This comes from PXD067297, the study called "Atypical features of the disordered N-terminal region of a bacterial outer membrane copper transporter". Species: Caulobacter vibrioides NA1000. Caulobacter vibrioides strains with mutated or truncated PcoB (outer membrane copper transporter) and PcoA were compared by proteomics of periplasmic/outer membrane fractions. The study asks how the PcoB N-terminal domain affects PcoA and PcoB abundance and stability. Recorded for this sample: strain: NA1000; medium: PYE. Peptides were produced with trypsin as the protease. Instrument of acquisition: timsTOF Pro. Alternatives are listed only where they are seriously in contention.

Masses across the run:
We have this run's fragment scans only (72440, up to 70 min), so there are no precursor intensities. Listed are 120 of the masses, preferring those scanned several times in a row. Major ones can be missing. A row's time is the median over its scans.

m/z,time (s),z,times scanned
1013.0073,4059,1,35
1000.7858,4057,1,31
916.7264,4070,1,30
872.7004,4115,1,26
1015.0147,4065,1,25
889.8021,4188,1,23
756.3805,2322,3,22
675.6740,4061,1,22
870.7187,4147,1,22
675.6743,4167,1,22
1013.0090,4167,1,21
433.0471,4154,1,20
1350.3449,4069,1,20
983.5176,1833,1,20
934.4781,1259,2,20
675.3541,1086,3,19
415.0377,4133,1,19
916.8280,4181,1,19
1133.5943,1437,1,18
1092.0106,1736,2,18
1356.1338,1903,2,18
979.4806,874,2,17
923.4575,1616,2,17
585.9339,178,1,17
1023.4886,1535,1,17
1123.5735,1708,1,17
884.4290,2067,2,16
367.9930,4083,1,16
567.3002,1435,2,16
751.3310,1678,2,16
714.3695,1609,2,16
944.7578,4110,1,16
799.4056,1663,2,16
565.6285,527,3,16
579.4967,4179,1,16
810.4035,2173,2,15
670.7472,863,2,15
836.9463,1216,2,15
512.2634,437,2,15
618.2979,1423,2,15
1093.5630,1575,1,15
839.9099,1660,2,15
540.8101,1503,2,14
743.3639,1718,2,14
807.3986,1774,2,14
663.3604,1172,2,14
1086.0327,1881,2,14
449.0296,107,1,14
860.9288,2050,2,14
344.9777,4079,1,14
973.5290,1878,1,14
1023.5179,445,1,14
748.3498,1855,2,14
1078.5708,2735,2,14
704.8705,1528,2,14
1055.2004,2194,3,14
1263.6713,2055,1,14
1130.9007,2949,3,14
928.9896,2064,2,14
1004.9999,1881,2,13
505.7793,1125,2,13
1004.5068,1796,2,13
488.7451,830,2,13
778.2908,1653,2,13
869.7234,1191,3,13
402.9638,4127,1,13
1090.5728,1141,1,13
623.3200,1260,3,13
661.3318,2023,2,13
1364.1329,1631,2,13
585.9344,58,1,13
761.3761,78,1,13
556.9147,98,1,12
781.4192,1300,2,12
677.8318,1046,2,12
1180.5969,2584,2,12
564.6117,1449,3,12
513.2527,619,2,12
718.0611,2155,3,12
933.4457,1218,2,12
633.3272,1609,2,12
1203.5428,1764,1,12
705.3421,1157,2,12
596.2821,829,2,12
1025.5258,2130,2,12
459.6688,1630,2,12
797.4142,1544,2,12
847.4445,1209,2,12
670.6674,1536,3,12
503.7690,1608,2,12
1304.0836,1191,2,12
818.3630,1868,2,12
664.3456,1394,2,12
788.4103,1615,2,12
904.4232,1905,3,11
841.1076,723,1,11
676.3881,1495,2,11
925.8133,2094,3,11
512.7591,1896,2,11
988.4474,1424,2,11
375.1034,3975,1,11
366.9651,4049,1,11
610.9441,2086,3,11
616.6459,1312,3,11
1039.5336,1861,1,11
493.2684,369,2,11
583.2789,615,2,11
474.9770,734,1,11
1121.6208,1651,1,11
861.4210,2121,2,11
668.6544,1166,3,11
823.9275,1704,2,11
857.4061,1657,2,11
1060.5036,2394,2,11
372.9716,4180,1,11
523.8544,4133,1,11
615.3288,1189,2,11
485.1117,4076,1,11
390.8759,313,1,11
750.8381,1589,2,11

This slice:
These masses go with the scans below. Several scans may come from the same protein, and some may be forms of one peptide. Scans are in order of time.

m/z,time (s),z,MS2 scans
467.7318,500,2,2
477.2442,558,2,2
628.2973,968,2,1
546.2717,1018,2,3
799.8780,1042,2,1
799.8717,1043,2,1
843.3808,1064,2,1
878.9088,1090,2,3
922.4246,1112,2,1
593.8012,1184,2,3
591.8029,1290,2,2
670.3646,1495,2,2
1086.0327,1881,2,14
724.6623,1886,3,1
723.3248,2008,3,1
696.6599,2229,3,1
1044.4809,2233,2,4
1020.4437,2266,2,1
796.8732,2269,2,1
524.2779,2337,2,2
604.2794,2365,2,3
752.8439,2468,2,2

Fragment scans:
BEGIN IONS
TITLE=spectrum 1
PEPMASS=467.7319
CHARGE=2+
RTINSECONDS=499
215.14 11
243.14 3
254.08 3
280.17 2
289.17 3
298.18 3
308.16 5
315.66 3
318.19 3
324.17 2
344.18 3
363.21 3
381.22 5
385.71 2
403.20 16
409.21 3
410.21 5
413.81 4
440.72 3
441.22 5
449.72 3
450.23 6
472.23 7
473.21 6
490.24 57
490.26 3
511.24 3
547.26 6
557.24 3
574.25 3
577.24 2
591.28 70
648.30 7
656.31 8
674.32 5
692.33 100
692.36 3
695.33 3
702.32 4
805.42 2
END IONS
Identified fragments: y2 = 289.17, y3 = 403.20, y4 = 490.24, y5 = 591.28, y6 = 692.33, y7 = 805.42, b2 = 243.14, b3 = 344.18, y4-H2O = 472.23, y4-NH3 = 473.21, y5-NH3 = 574.25, y6-H2O = 674.32, a2 = 215.14
Sequences that fit:
1. ELTTSNNR (almost certain)

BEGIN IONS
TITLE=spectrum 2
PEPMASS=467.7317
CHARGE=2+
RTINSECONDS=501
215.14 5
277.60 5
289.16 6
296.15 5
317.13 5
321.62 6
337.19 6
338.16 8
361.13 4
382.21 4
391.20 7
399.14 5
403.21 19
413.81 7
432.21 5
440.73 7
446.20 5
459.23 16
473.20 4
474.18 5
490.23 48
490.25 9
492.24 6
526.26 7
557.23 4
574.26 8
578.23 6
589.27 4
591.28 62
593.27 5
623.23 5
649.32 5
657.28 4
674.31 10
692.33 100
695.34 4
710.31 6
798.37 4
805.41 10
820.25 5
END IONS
Same precursor as scan 1 and at about the same time. The peaks in common include scan 1's y2, y3, y4, y5, y6 and y7.
Identified fragments: y2 = 289.16, y3 = 403.21, y4 = 490.23, y5 = 591.28, y5 2+ = 296.15, y6 = 692.33, y7 = 805.41, y4-NH3 = 473.20, y5-NH3 = 574.26, y6-H2O = 674.31, y6-NH3 2+ = 338.16, a2 = 215.14, parent-NH3 2+ = 459.23
Sequences that fit:
1. ELTTSNNR (almost certain)

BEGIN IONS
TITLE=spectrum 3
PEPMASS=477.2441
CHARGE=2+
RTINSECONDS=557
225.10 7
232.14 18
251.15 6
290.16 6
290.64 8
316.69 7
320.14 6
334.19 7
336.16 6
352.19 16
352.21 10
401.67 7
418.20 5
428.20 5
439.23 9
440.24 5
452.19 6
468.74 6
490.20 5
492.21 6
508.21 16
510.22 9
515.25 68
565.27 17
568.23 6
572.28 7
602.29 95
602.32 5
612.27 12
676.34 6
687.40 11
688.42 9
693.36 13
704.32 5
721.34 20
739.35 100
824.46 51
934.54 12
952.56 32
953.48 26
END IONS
Identified fragments: y2 = 232.14, y4 = 418.20, y5 = 515.25, y6 = 602.29, y7 = 739.35, b3 = 352.19, b4 = 439.23, y7-H2O = 721.34, b3-H2O = 334.19, b7-H2O = 704.32, internal HS = 225.10
Sequences that fit:
1. TLHSPADGR (almost certain)

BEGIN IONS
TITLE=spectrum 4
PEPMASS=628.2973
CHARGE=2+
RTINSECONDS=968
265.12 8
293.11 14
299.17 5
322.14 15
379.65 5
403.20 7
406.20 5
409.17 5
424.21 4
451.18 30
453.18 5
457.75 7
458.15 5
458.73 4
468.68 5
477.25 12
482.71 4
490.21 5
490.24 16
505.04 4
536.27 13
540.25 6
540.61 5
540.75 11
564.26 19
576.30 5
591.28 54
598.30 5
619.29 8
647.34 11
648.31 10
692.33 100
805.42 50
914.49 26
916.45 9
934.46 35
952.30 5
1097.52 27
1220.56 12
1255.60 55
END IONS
Relative to scan 1, the neutral mass is about 321.13 Da heavier. The peaks in common include that scan's y3, y4, y5, y6 and y7. Moved by the same mass: scan 1's b2 to 564.26 (b5 here).
Identified fragments: y3 = 403.20, y4 = 490.24, y5 = 591.28, y6 = 692.33, y7 = 805.42, y8 = 934.46, y9 = 1097.52, b3 = 322.14, b4 = 451.18, b5 = 564.26, y8-H2O = 916.45, y8-H2O 2+ = 458.73, y9-H2O 2+ = 540.25, y9-NH3 2+ = 540.75, a5 = 536.27, parent-H2O 2+ = 619.29, parent = 1255.60, internal YE-CO = 265.12, internal YE = 293.11, internal YEL = 406.20
Sequences that fit:
1. SAYELTTSNNR (almost certain)

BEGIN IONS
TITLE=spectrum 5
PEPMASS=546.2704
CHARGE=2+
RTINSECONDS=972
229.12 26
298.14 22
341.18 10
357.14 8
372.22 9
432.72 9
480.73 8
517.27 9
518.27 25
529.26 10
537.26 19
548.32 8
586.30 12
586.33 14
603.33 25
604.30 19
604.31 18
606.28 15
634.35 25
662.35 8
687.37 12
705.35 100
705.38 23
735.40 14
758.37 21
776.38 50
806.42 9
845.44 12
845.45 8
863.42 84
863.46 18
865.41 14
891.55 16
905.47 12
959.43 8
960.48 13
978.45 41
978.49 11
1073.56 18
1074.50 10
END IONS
Identified fragments: no assignments
Sequences that fit: not identified

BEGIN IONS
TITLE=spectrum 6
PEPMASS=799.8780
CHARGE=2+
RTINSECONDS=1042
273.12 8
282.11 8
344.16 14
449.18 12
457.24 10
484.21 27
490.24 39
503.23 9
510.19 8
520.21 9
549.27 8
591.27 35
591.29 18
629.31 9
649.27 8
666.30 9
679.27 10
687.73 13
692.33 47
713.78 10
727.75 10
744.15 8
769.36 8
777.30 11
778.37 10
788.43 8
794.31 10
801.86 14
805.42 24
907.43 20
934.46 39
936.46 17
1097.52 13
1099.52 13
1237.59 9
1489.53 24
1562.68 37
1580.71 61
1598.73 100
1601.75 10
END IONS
Against scan 4, the neutral mass is about 343.16 Da heavier. The peaks in common include scan 4's y4, y5, y6, y7, y8 and y9. Shifted by that mass: that scan's b5 to 907.43 (b9 here).
Identified fragments: y4 = 490.24, y5 = 591.29, y6 = 692.33, y7 = 805.42, y8 = 934.46, y9 = 1097.52, y9 2+ = 549.27, b4 = 344.16, b9 = 907.43, y11-H2O = 1237.59, b6-H2O = 484.21, b8-NH3 = 777.30, internal SGQ = 273.12
Sequences that fit:
1. ASGQSAYELTTSNNR (almost certain)

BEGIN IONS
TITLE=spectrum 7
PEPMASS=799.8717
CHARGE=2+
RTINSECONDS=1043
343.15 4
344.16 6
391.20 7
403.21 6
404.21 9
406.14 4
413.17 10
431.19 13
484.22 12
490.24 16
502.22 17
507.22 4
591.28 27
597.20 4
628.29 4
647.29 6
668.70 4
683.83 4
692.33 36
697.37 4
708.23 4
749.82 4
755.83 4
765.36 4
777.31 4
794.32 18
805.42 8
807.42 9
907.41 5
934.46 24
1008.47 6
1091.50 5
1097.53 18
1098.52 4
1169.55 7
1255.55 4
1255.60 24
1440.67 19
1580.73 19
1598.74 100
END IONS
The same precursor as scan 6 and at about the same time. Shared peaks include scan 6's b4, b9, y4, y5, y6, y7, y8 and y9.
Identified fragments: y3 = 403.21, y4 = 490.24, y5 = 591.28, y6 = 692.33, y7 = 805.42, y8 = 934.46, y9 = 1097.53, y11 = 1255.60, y11 2+ = 628.29, y13 = 1440.67, b4 = 344.16, b5 = 431.19, b6 = 502.22, b8 = 794.32, b9 = 907.41, b10 = 1008.47, y12-NH3 2+ = 683.83, b5-H2O = 413.17, b6-H2O = 484.22, b7-H2O = 647.29, b8-NH3 = 777.31, b11-H2O = 1091.50, parent = 1598.74
Sequences that fit:
1. ASGQSAYELTTSNNR (almost certain)

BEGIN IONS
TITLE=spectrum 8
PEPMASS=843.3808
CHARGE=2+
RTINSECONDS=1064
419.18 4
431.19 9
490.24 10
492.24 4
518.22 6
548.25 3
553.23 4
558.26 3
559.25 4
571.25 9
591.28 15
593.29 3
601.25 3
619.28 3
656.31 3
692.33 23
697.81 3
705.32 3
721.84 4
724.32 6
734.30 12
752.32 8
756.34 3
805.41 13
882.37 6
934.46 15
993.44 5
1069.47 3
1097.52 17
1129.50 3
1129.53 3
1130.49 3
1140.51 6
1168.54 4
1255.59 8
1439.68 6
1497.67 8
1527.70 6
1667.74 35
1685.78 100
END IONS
Compared with scan 6, the neutral mass is about 87.01 Da heavier. The peaks in common include that scan's y4, y5, y6, y7, y8 and y9.
Identified fragments: y4 = 490.24, y5 = 591.28, y6 = 692.33, y7 = 805.41, y8 = 934.46, y9 = 1097.52, y10 = 1168.54, y11 = 1255.59, y14 = 1527.70, b5 = 431.19, b6 = 518.22, b8 = 752.32, b7-H2O = 571.25, a8 = 724.32, parent = 1685.78
Sequences that fit:
1. SASGQSAYELTTSNNR (highly likely)

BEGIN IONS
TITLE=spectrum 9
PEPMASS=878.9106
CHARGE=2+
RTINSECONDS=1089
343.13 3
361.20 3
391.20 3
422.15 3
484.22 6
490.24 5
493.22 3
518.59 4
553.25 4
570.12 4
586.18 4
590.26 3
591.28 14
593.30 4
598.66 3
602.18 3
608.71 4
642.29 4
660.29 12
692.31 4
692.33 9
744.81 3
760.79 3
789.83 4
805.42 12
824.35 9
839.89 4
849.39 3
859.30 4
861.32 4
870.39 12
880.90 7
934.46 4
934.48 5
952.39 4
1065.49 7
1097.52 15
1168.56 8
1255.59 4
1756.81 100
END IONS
Relative to scan 8, this peptide measures about 71.06 Da heavier. The peaks in common include that scan's y4, y5, y6, y7, y8, y9, y10 and y11.
Identified fragments: y4 = 490.24, y5 = 591.28, y6 = 692.33, y7 = 805.42, y8 = 934.46, y9 = 1097.52, y10 = 1168.56, y11 = 1255.59, b8 = 660.29, b10 = 952.39, b11 = 1065.49, b6-H2O = 484.22, b8-H2O = 642.29, parent-NH3 2+ = 870.39, parent = 1756.81
Sequences that fit:
1. ASASGQSAYELTTSNNR (almost certain)

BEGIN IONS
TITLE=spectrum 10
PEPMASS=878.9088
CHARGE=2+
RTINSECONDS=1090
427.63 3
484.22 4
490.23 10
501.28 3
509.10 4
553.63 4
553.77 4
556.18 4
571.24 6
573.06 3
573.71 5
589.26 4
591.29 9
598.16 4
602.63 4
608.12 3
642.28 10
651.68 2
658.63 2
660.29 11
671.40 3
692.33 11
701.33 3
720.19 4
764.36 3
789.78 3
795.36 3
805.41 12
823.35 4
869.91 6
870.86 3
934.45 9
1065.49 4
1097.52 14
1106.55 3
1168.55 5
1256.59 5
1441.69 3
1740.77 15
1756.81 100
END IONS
The same precursor as scan 9 and at about the same time. The peaks in common include that scan's b11, y4, y5, y6, y7, y8, y9 and y10.
Identified fragments: y4 = 490.23, y5 = 591.29, y6 = 692.33, y7 = 805.41, y8 = 934.45, y9 = 1097.52, y10 = 1168.55, y14 2+ = 764.36, b7 = 589.26, b8 = 660.29, b9 = 823.35, b11 = 1065.49, b6-H2O = 484.22, b7-H2O = 571.24, b8-H2O = 642.28, a9 = 795.36, parent-H2O 2+ = 869.91, parent = 1756.81
Sequences that fit:
1. ASASGQSAYELTTSNNR (almost certain)

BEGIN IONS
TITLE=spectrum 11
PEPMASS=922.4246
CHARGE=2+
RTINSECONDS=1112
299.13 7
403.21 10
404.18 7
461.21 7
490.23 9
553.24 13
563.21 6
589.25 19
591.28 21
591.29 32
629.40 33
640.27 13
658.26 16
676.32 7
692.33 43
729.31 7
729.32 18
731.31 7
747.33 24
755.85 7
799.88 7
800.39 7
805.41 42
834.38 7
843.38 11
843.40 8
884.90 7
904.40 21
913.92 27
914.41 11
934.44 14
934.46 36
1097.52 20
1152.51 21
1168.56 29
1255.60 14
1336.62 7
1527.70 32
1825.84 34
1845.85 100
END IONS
Compared with scan 9, this peptide measures about 87.03 Da heavier. Shared peaks include scan 9's y4, y5, y6, y7, y8, y9, y10 and y11. Shifted by that mass: scan 9's b8 to 747.33 (b9 here), b11 to 1152.51 (b12 here).
Identified fragments: y3 = 403.21, y4 = 490.23, y5 = 591.29, y6 = 692.33, y7 = 805.41, y8 = 934.46, y9 = 1097.52, y10 = 1168.56, y11 = 1255.60, y14 = 1527.70, y15 2+ = 799.88, y16 2+ = 843.38, b5 = 404.18, b7 = 589.25, b9 = 747.33, b12 = 1152.51, y14-NH3 2+ = 755.85, y16-H2O 2+ = 834.38, b4-H2O = 299.13, b9-H2O = 729.32, b14-H2O = 1336.62, parent-NH3 2+ = 913.92, y15 2+ 13C = 800.39
Sequences that fit:
1. SASASGQSAYELTTSNNR (almost certain)

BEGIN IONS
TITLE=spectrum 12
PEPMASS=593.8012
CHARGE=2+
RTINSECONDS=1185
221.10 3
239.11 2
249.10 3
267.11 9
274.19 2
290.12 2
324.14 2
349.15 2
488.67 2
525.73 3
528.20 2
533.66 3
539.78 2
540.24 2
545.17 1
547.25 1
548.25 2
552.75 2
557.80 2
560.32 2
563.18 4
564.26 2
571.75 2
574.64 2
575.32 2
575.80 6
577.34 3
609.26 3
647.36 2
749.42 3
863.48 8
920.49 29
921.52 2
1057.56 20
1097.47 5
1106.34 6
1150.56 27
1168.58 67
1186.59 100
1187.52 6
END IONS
Identified fragments: y2 = 274.19, y4 = 577.34, y6 = 749.42, y8 = 863.48, y9 = 920.49, y10 = 1057.56, b2 = 267.11, y4-NH3 = 560.32, b2-H2O = 249.10, a2 = 239.11, parent = 1186.59
Sequences that fit:
1. EHGGGTAW(kyn)IVR (highly likely)

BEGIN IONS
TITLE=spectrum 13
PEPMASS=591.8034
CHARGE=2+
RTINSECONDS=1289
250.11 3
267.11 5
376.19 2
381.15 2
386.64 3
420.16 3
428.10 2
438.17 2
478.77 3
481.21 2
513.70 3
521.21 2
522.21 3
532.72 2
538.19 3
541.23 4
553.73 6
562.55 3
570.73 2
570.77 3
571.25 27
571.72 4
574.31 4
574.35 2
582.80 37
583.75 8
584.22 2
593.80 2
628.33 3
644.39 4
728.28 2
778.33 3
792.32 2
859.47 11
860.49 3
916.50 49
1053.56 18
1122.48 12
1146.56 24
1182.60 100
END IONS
Relative to scan 12, the neutral mass is about 4.00 Da lighter. Shared peaks include that scan's b2. Shifted by that mass: scan 12's y8 to 859.47, y9 to 916.50, y10 to 1053.56.
Identified fragments: y5 = 644.39, y8 = 859.47, y9 = 916.50, y10 = 1053.56, b2 = 267.11, b4 = 381.15, b5 = 438.17, b5-H2O = 420.16, b6-H2O = 521.21, b8-H2O = 778.33, parent-H2O 2+ = 582.80, parent = 1182.60
Sequences that fit:
1. EHGGGTAWIVR (almost certain)

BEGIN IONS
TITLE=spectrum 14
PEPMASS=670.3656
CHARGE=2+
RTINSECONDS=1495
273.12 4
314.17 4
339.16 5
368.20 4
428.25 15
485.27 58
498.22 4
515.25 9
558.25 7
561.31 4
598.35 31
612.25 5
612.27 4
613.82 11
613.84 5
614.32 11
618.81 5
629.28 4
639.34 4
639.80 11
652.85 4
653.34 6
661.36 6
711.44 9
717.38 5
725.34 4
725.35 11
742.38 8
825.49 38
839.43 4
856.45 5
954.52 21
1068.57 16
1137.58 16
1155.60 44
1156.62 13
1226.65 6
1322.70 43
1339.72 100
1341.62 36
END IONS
Identified fragments: y4 = 428.25, y5 = 485.27, y6 = 598.35, y7 = 711.44, y8 = 825.49, y9 = 954.52, y10 = 1068.57, y11 = 1155.60, y12 = 1226.65, y12 2+ = 613.82, b5 = 515.25, b6 = 629.28, b7 = 742.38, y3-NH3 = 314.17, y11-H2O = 1137.58, b4-H2O = 368.20, b5-NH3 = 498.22, b6-NH3 = 612.25, b7-NH3 = 725.35, parent-H2O 2+ = 661.36, parent = 1339.72, internal ASN = 273.12, y12 2+ 13C = 614.32
Sequences that fit:
1. LASNENLLGPSPK (almost certain)

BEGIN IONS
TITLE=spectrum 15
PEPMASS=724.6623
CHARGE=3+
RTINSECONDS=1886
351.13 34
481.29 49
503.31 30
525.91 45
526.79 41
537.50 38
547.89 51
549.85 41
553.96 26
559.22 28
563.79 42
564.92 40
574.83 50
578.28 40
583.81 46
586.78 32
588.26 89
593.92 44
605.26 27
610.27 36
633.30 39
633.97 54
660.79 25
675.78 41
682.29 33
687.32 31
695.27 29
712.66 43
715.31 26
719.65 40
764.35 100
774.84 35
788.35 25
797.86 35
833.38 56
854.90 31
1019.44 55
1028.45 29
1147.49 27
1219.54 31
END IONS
Identified fragments: y6 = 578.28, y7 = 764.35, b8 = 833.38, b10 = 1019.44, b11 = 1147.49, b14 2+ = 797.86
Sequences that fit:
1. KGDDAQAFEGQAW(kyn)WGTDASK (about even)

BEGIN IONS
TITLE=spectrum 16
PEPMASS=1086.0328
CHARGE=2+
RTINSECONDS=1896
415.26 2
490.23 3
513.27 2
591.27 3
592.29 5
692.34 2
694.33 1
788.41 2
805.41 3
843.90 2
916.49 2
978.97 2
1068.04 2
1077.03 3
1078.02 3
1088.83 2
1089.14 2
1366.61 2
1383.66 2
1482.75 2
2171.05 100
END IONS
Compared with scan 11, this peptide measures about 327.22 Da heavier. The peaks in common include that scan's y4, y6 and y7. Moved by the same mass: that scan's b7 to 916.49 (b10 here).
Identified fragments: y4 = 490.23, y6 = 692.34, y7 = 805.41, y12 = 1383.66, y19 2+ = 978.97, b4 = 415.26, b9 = 788.41, b10 = 916.49, y12-NH3 = 1366.61, parent-H2O 2+ = 1077.03
Sequences that fit:
1. LTLSASASGQSAYELTTSNNR (highly likely)

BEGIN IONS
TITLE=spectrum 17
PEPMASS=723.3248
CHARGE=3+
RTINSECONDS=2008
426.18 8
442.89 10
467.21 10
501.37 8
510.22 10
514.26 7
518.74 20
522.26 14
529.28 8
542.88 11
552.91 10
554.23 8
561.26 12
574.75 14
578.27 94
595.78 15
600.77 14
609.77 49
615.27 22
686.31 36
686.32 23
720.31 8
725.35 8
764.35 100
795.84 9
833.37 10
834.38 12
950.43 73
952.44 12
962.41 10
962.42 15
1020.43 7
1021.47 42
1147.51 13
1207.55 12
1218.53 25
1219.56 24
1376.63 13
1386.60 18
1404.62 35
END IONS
Identified fragments: y6 = 578.27, y7 = 764.35, y8 = 950.43, y9 = 1021.47, y19 2+ = 1020.43, b6 = 615.27, b7 = 686.31, b8 = 833.37, b9 = 962.42, b10 2+ = 510.22, b11 = 1147.51, b12 = 1218.53, b12 2+ = 609.77, b13 = 1404.62, b14 2+ = 795.84, y6-NH3 = 561.26, y8-NH3 2+ = 467.21, b12-H2O 2+ = 600.77, b13-H2O = 1386.60
Sequences that fit:
1. KGDDAQAFEGQAWWGTDASK (almost certain)

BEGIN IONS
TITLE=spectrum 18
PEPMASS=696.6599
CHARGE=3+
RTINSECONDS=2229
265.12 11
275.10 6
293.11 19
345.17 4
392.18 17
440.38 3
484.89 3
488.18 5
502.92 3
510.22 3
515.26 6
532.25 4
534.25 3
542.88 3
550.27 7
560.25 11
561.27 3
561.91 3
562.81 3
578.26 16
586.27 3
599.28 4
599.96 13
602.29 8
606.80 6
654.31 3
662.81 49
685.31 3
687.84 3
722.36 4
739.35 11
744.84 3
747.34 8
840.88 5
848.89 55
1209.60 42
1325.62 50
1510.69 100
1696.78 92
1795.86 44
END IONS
Against scan 3, the neutral mass is about 1134.48 Da heavier. Recurring here: that scan's y5, y6 and y7.
Identified fragments: y5 = 515.26, y6 = 602.29, y7 = 739.35, y12 = 1209.60, y13 2+ = 662.81, y14 = 1510.69, y15 = 1696.78, y15 2+ = 848.89, y16 = 1795.86, y16 3+ = 599.28, b2 = 293.11, b3 = 392.18, b4 = 578.26, y13-NH3 2+ = 654.31, y14-NH3 2+ = 747.34, b2-H2O = 275.10, b4-H2O = 560.25, a2 = 265.12, a4 = 550.27
Sequences that fit:
1. EYVWWDGAQTLHSPADGR (highly likely)

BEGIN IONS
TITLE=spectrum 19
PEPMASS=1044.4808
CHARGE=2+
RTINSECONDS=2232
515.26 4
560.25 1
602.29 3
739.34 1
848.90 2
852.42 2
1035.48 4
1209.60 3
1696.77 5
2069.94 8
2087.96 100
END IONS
Same neutral mass as scan 18, at another charge and at about the same time. Shared peaks include that scan's y5, y6, y7, y12, y15 and y15 2+.
Identified fragments: y5 = 515.26, y6 = 602.29, y7 = 739.34, y8 = 852.42, y12 = 1209.60, y15 = 1696.77, y15 2+ = 848.90, b4-H2O = 560.25, parent-H2O 2+ = 1035.48, parent = 2087.96
Sequences that fit:
1. EYVWWDGAQTLHSPADGR (highly likely)

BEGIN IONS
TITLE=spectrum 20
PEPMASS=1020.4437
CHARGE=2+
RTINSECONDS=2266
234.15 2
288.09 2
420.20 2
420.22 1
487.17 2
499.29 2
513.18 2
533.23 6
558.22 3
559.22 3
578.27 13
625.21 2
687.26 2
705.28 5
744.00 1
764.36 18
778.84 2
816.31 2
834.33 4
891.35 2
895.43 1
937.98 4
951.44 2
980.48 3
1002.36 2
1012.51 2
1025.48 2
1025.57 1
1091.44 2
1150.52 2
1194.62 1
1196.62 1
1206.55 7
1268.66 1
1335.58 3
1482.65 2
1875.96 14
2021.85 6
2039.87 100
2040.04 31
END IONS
Compared with scan 17, this peptide measures about 128.08 Da lighter. Recurring here: scan 17's y6 and y7. Shifted by that mass: scan 17's b7 to 558.22 (b6 here), b8 to 705.28 (b7 here), b9 to 834.33 (b8 here).
Identified fragments: y2 = 234.15, y4 = 420.20, y6 = 578.27, y7 = 764.36, y11 = 1206.55, y12 = 1335.58, y13 = 1482.65, b3 = 288.09, b5 = 487.17, b6 = 558.22, b7 = 705.28, b8 = 834.33, b9 = 891.35, b7-H2O = 687.26, b8-H2O = 816.31, b10-NH3 = 1002.36, parent = 2039.87
Sequences that fit:
1. GDDAQAFEGQAWWGTDASK (almost certain)

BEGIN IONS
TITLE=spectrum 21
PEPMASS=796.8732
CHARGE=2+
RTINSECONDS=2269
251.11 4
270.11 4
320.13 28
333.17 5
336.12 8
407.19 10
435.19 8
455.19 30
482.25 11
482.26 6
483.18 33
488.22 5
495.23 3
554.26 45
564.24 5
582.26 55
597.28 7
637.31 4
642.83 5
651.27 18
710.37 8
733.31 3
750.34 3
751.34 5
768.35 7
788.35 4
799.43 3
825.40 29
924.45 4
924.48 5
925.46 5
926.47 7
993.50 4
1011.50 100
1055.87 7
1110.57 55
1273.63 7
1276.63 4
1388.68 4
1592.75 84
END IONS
Identified fragments: y4 = 482.26, y5 = 597.28, y6 = 710.37, y7 = 825.40, y8 = 924.48, y9 = 1011.50, y10 = 1110.57, y11 = 1273.63, y11 2+ = 637.31, y12 = 1388.68, b3 = 320.13, b4 = 483.18, b5 = 582.26, b7 = 768.35, y9-H2O = 993.50, b5-H2O = 564.24, b6-H2O = 651.27, b7-H2O = 750.34, a4 = 455.19, a5 = 554.26, parent-NH3 2+ = 788.35, parent = 1592.75, internal GDY = 336.12, internal GDYV = 435.19
Sequences that fit:
1. FGDYVSVDLDATYK (almost certain)

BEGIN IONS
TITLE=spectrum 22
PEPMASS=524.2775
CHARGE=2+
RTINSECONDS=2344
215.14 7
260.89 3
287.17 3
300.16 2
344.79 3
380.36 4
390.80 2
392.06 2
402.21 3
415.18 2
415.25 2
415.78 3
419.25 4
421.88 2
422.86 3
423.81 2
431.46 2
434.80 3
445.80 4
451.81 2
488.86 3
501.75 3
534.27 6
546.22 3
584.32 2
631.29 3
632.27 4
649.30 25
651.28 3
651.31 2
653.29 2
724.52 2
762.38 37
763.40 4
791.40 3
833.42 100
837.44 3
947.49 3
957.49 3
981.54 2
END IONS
Identified fragments: no assignments
Sequences that fit: none found

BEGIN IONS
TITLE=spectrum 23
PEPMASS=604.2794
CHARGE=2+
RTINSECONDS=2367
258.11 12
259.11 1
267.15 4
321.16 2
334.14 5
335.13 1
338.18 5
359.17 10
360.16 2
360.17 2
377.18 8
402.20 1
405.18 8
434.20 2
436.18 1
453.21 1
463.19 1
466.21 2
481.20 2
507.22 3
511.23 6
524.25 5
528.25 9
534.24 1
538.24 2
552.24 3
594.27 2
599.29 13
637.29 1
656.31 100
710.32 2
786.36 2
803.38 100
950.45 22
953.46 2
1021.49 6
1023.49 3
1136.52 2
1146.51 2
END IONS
Identified fragments: no assignments
Sequences that fit: no reliable match

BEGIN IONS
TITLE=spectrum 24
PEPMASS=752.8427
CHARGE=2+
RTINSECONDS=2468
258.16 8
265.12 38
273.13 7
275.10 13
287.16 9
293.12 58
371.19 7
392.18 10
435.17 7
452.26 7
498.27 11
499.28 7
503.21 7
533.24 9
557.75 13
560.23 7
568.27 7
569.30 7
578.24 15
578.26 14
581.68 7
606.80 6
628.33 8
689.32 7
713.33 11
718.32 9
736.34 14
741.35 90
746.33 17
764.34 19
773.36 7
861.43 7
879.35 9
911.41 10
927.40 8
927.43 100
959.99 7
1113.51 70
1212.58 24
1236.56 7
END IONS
Compared with scan 18, this peptide measures about 583.29 Da lighter. The peaks in common include that scan's b2, b3 and b4. Shifted by that mass: that scan's y15 to 1113.51 (y9 here), y16 to 1212.58 (y10 here).
Identified fragments: y4 = 498.27, y5 = 569.30, y7 = 741.35, y7 2+ = 371.19, y8 = 927.43, y9 = 1113.51, y10 = 1212.58, y10 2+ = 606.80, b2 = 293.12, b3 = 392.18, b4 = 578.26, b5 = 764.34, b6 = 879.35, b2-H2O = 275.10, b5-H2O = 746.33, a2 = 265.12, a5 = 736.34
Sequences that fit:
1. EYVWWDGAQTLH (almost certain)

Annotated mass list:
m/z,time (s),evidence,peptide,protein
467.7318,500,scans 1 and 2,ELTTSNNR,TonB-dependent receptor (A0A0H3C8C8)
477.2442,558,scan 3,TLHSPADGR,TonB-dependent receptor (A0A0H3C8C8)
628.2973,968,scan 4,SAYELTTSNNR,TonB-dependent receptor (A0A0H3C8C8)
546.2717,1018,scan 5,unlabelled,-
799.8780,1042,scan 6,ASGQSAYELTTSNNR,TonB-dependent receptor (A0A0H3C8C8)
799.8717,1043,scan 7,ASGQSAYELTTSNNR,TonB-dependent receptor (A0A0H3C8C8)
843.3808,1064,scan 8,SASGQSAYELTTSNNR,TonB-dependent receptor (A0A0H3C8C8)
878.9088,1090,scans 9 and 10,ASASGQSAYELTTSNNR,TonB-dependent receptor (A0A0H3C8C8)
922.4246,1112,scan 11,SASASGQSAYELTTSNNR,TonB-dependent receptor (A0A0H3C8C8)
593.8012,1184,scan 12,EHGGGTAW(kyn)IVR,Copper resistance protein B (A0A0H3C699)
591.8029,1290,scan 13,EHGGGTAWIVR,Copper resistance protein B (A0A0H3C699)
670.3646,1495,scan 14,LASNENLLGPSPK,hisC2
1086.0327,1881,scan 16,LTLSASASGQSAYELTTSNNR,TonB-dependent receptor (A0A0H3C8C8)
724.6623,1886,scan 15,KGDDAQAFEGQAW(kyn)WGTDASK (only a guess),"Copper resistance protein B (A0A0H3C699), if the peptide is right"
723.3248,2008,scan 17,KGDDAQAFEGQAWWGTDASK,Copper resistance protein B (A0A0H3C699)
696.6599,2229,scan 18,EYVWWDGAQTLHSPADGR,TonB-dependent receptor (A0A0H3C8C8)
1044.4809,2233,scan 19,EYVWWDGAQTLHSPADGR,TonB-dependent receptor (A0A0H3C8C8)
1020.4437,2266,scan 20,GDDAQAFEGQAWWGTDASK,Copper resistance protein B (A0A0H3C699)
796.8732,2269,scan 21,FGDYVSVDLDATYK,TonB-dependent receptor (A0A0H3C8C8)
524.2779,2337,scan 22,unlabelled,-
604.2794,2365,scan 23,unlabelled,-
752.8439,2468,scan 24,EYVWWDGAQTLH,TonB-dependent receptor (A0A0H3C8C8)

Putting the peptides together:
- Scans 1, 2, 3, 4, 6, 7, 8, 9, 10, 11, 16, 18, 19, 21 and 24: 11 peptides of TonB-dependent receptor (CCNA_01859, A0A0H3C8C8). These scans cover residues 594-614, 617-630 and 650-667 of its 677 residues.
- Scans 12, 13, 17 and 20: 3 peptides of Copper resistance protein B (CCNA_01016, A0A0H3C699). These scans cover residues 104-114 and 124-143 of its 302 residues. Scan 15 may belong here too.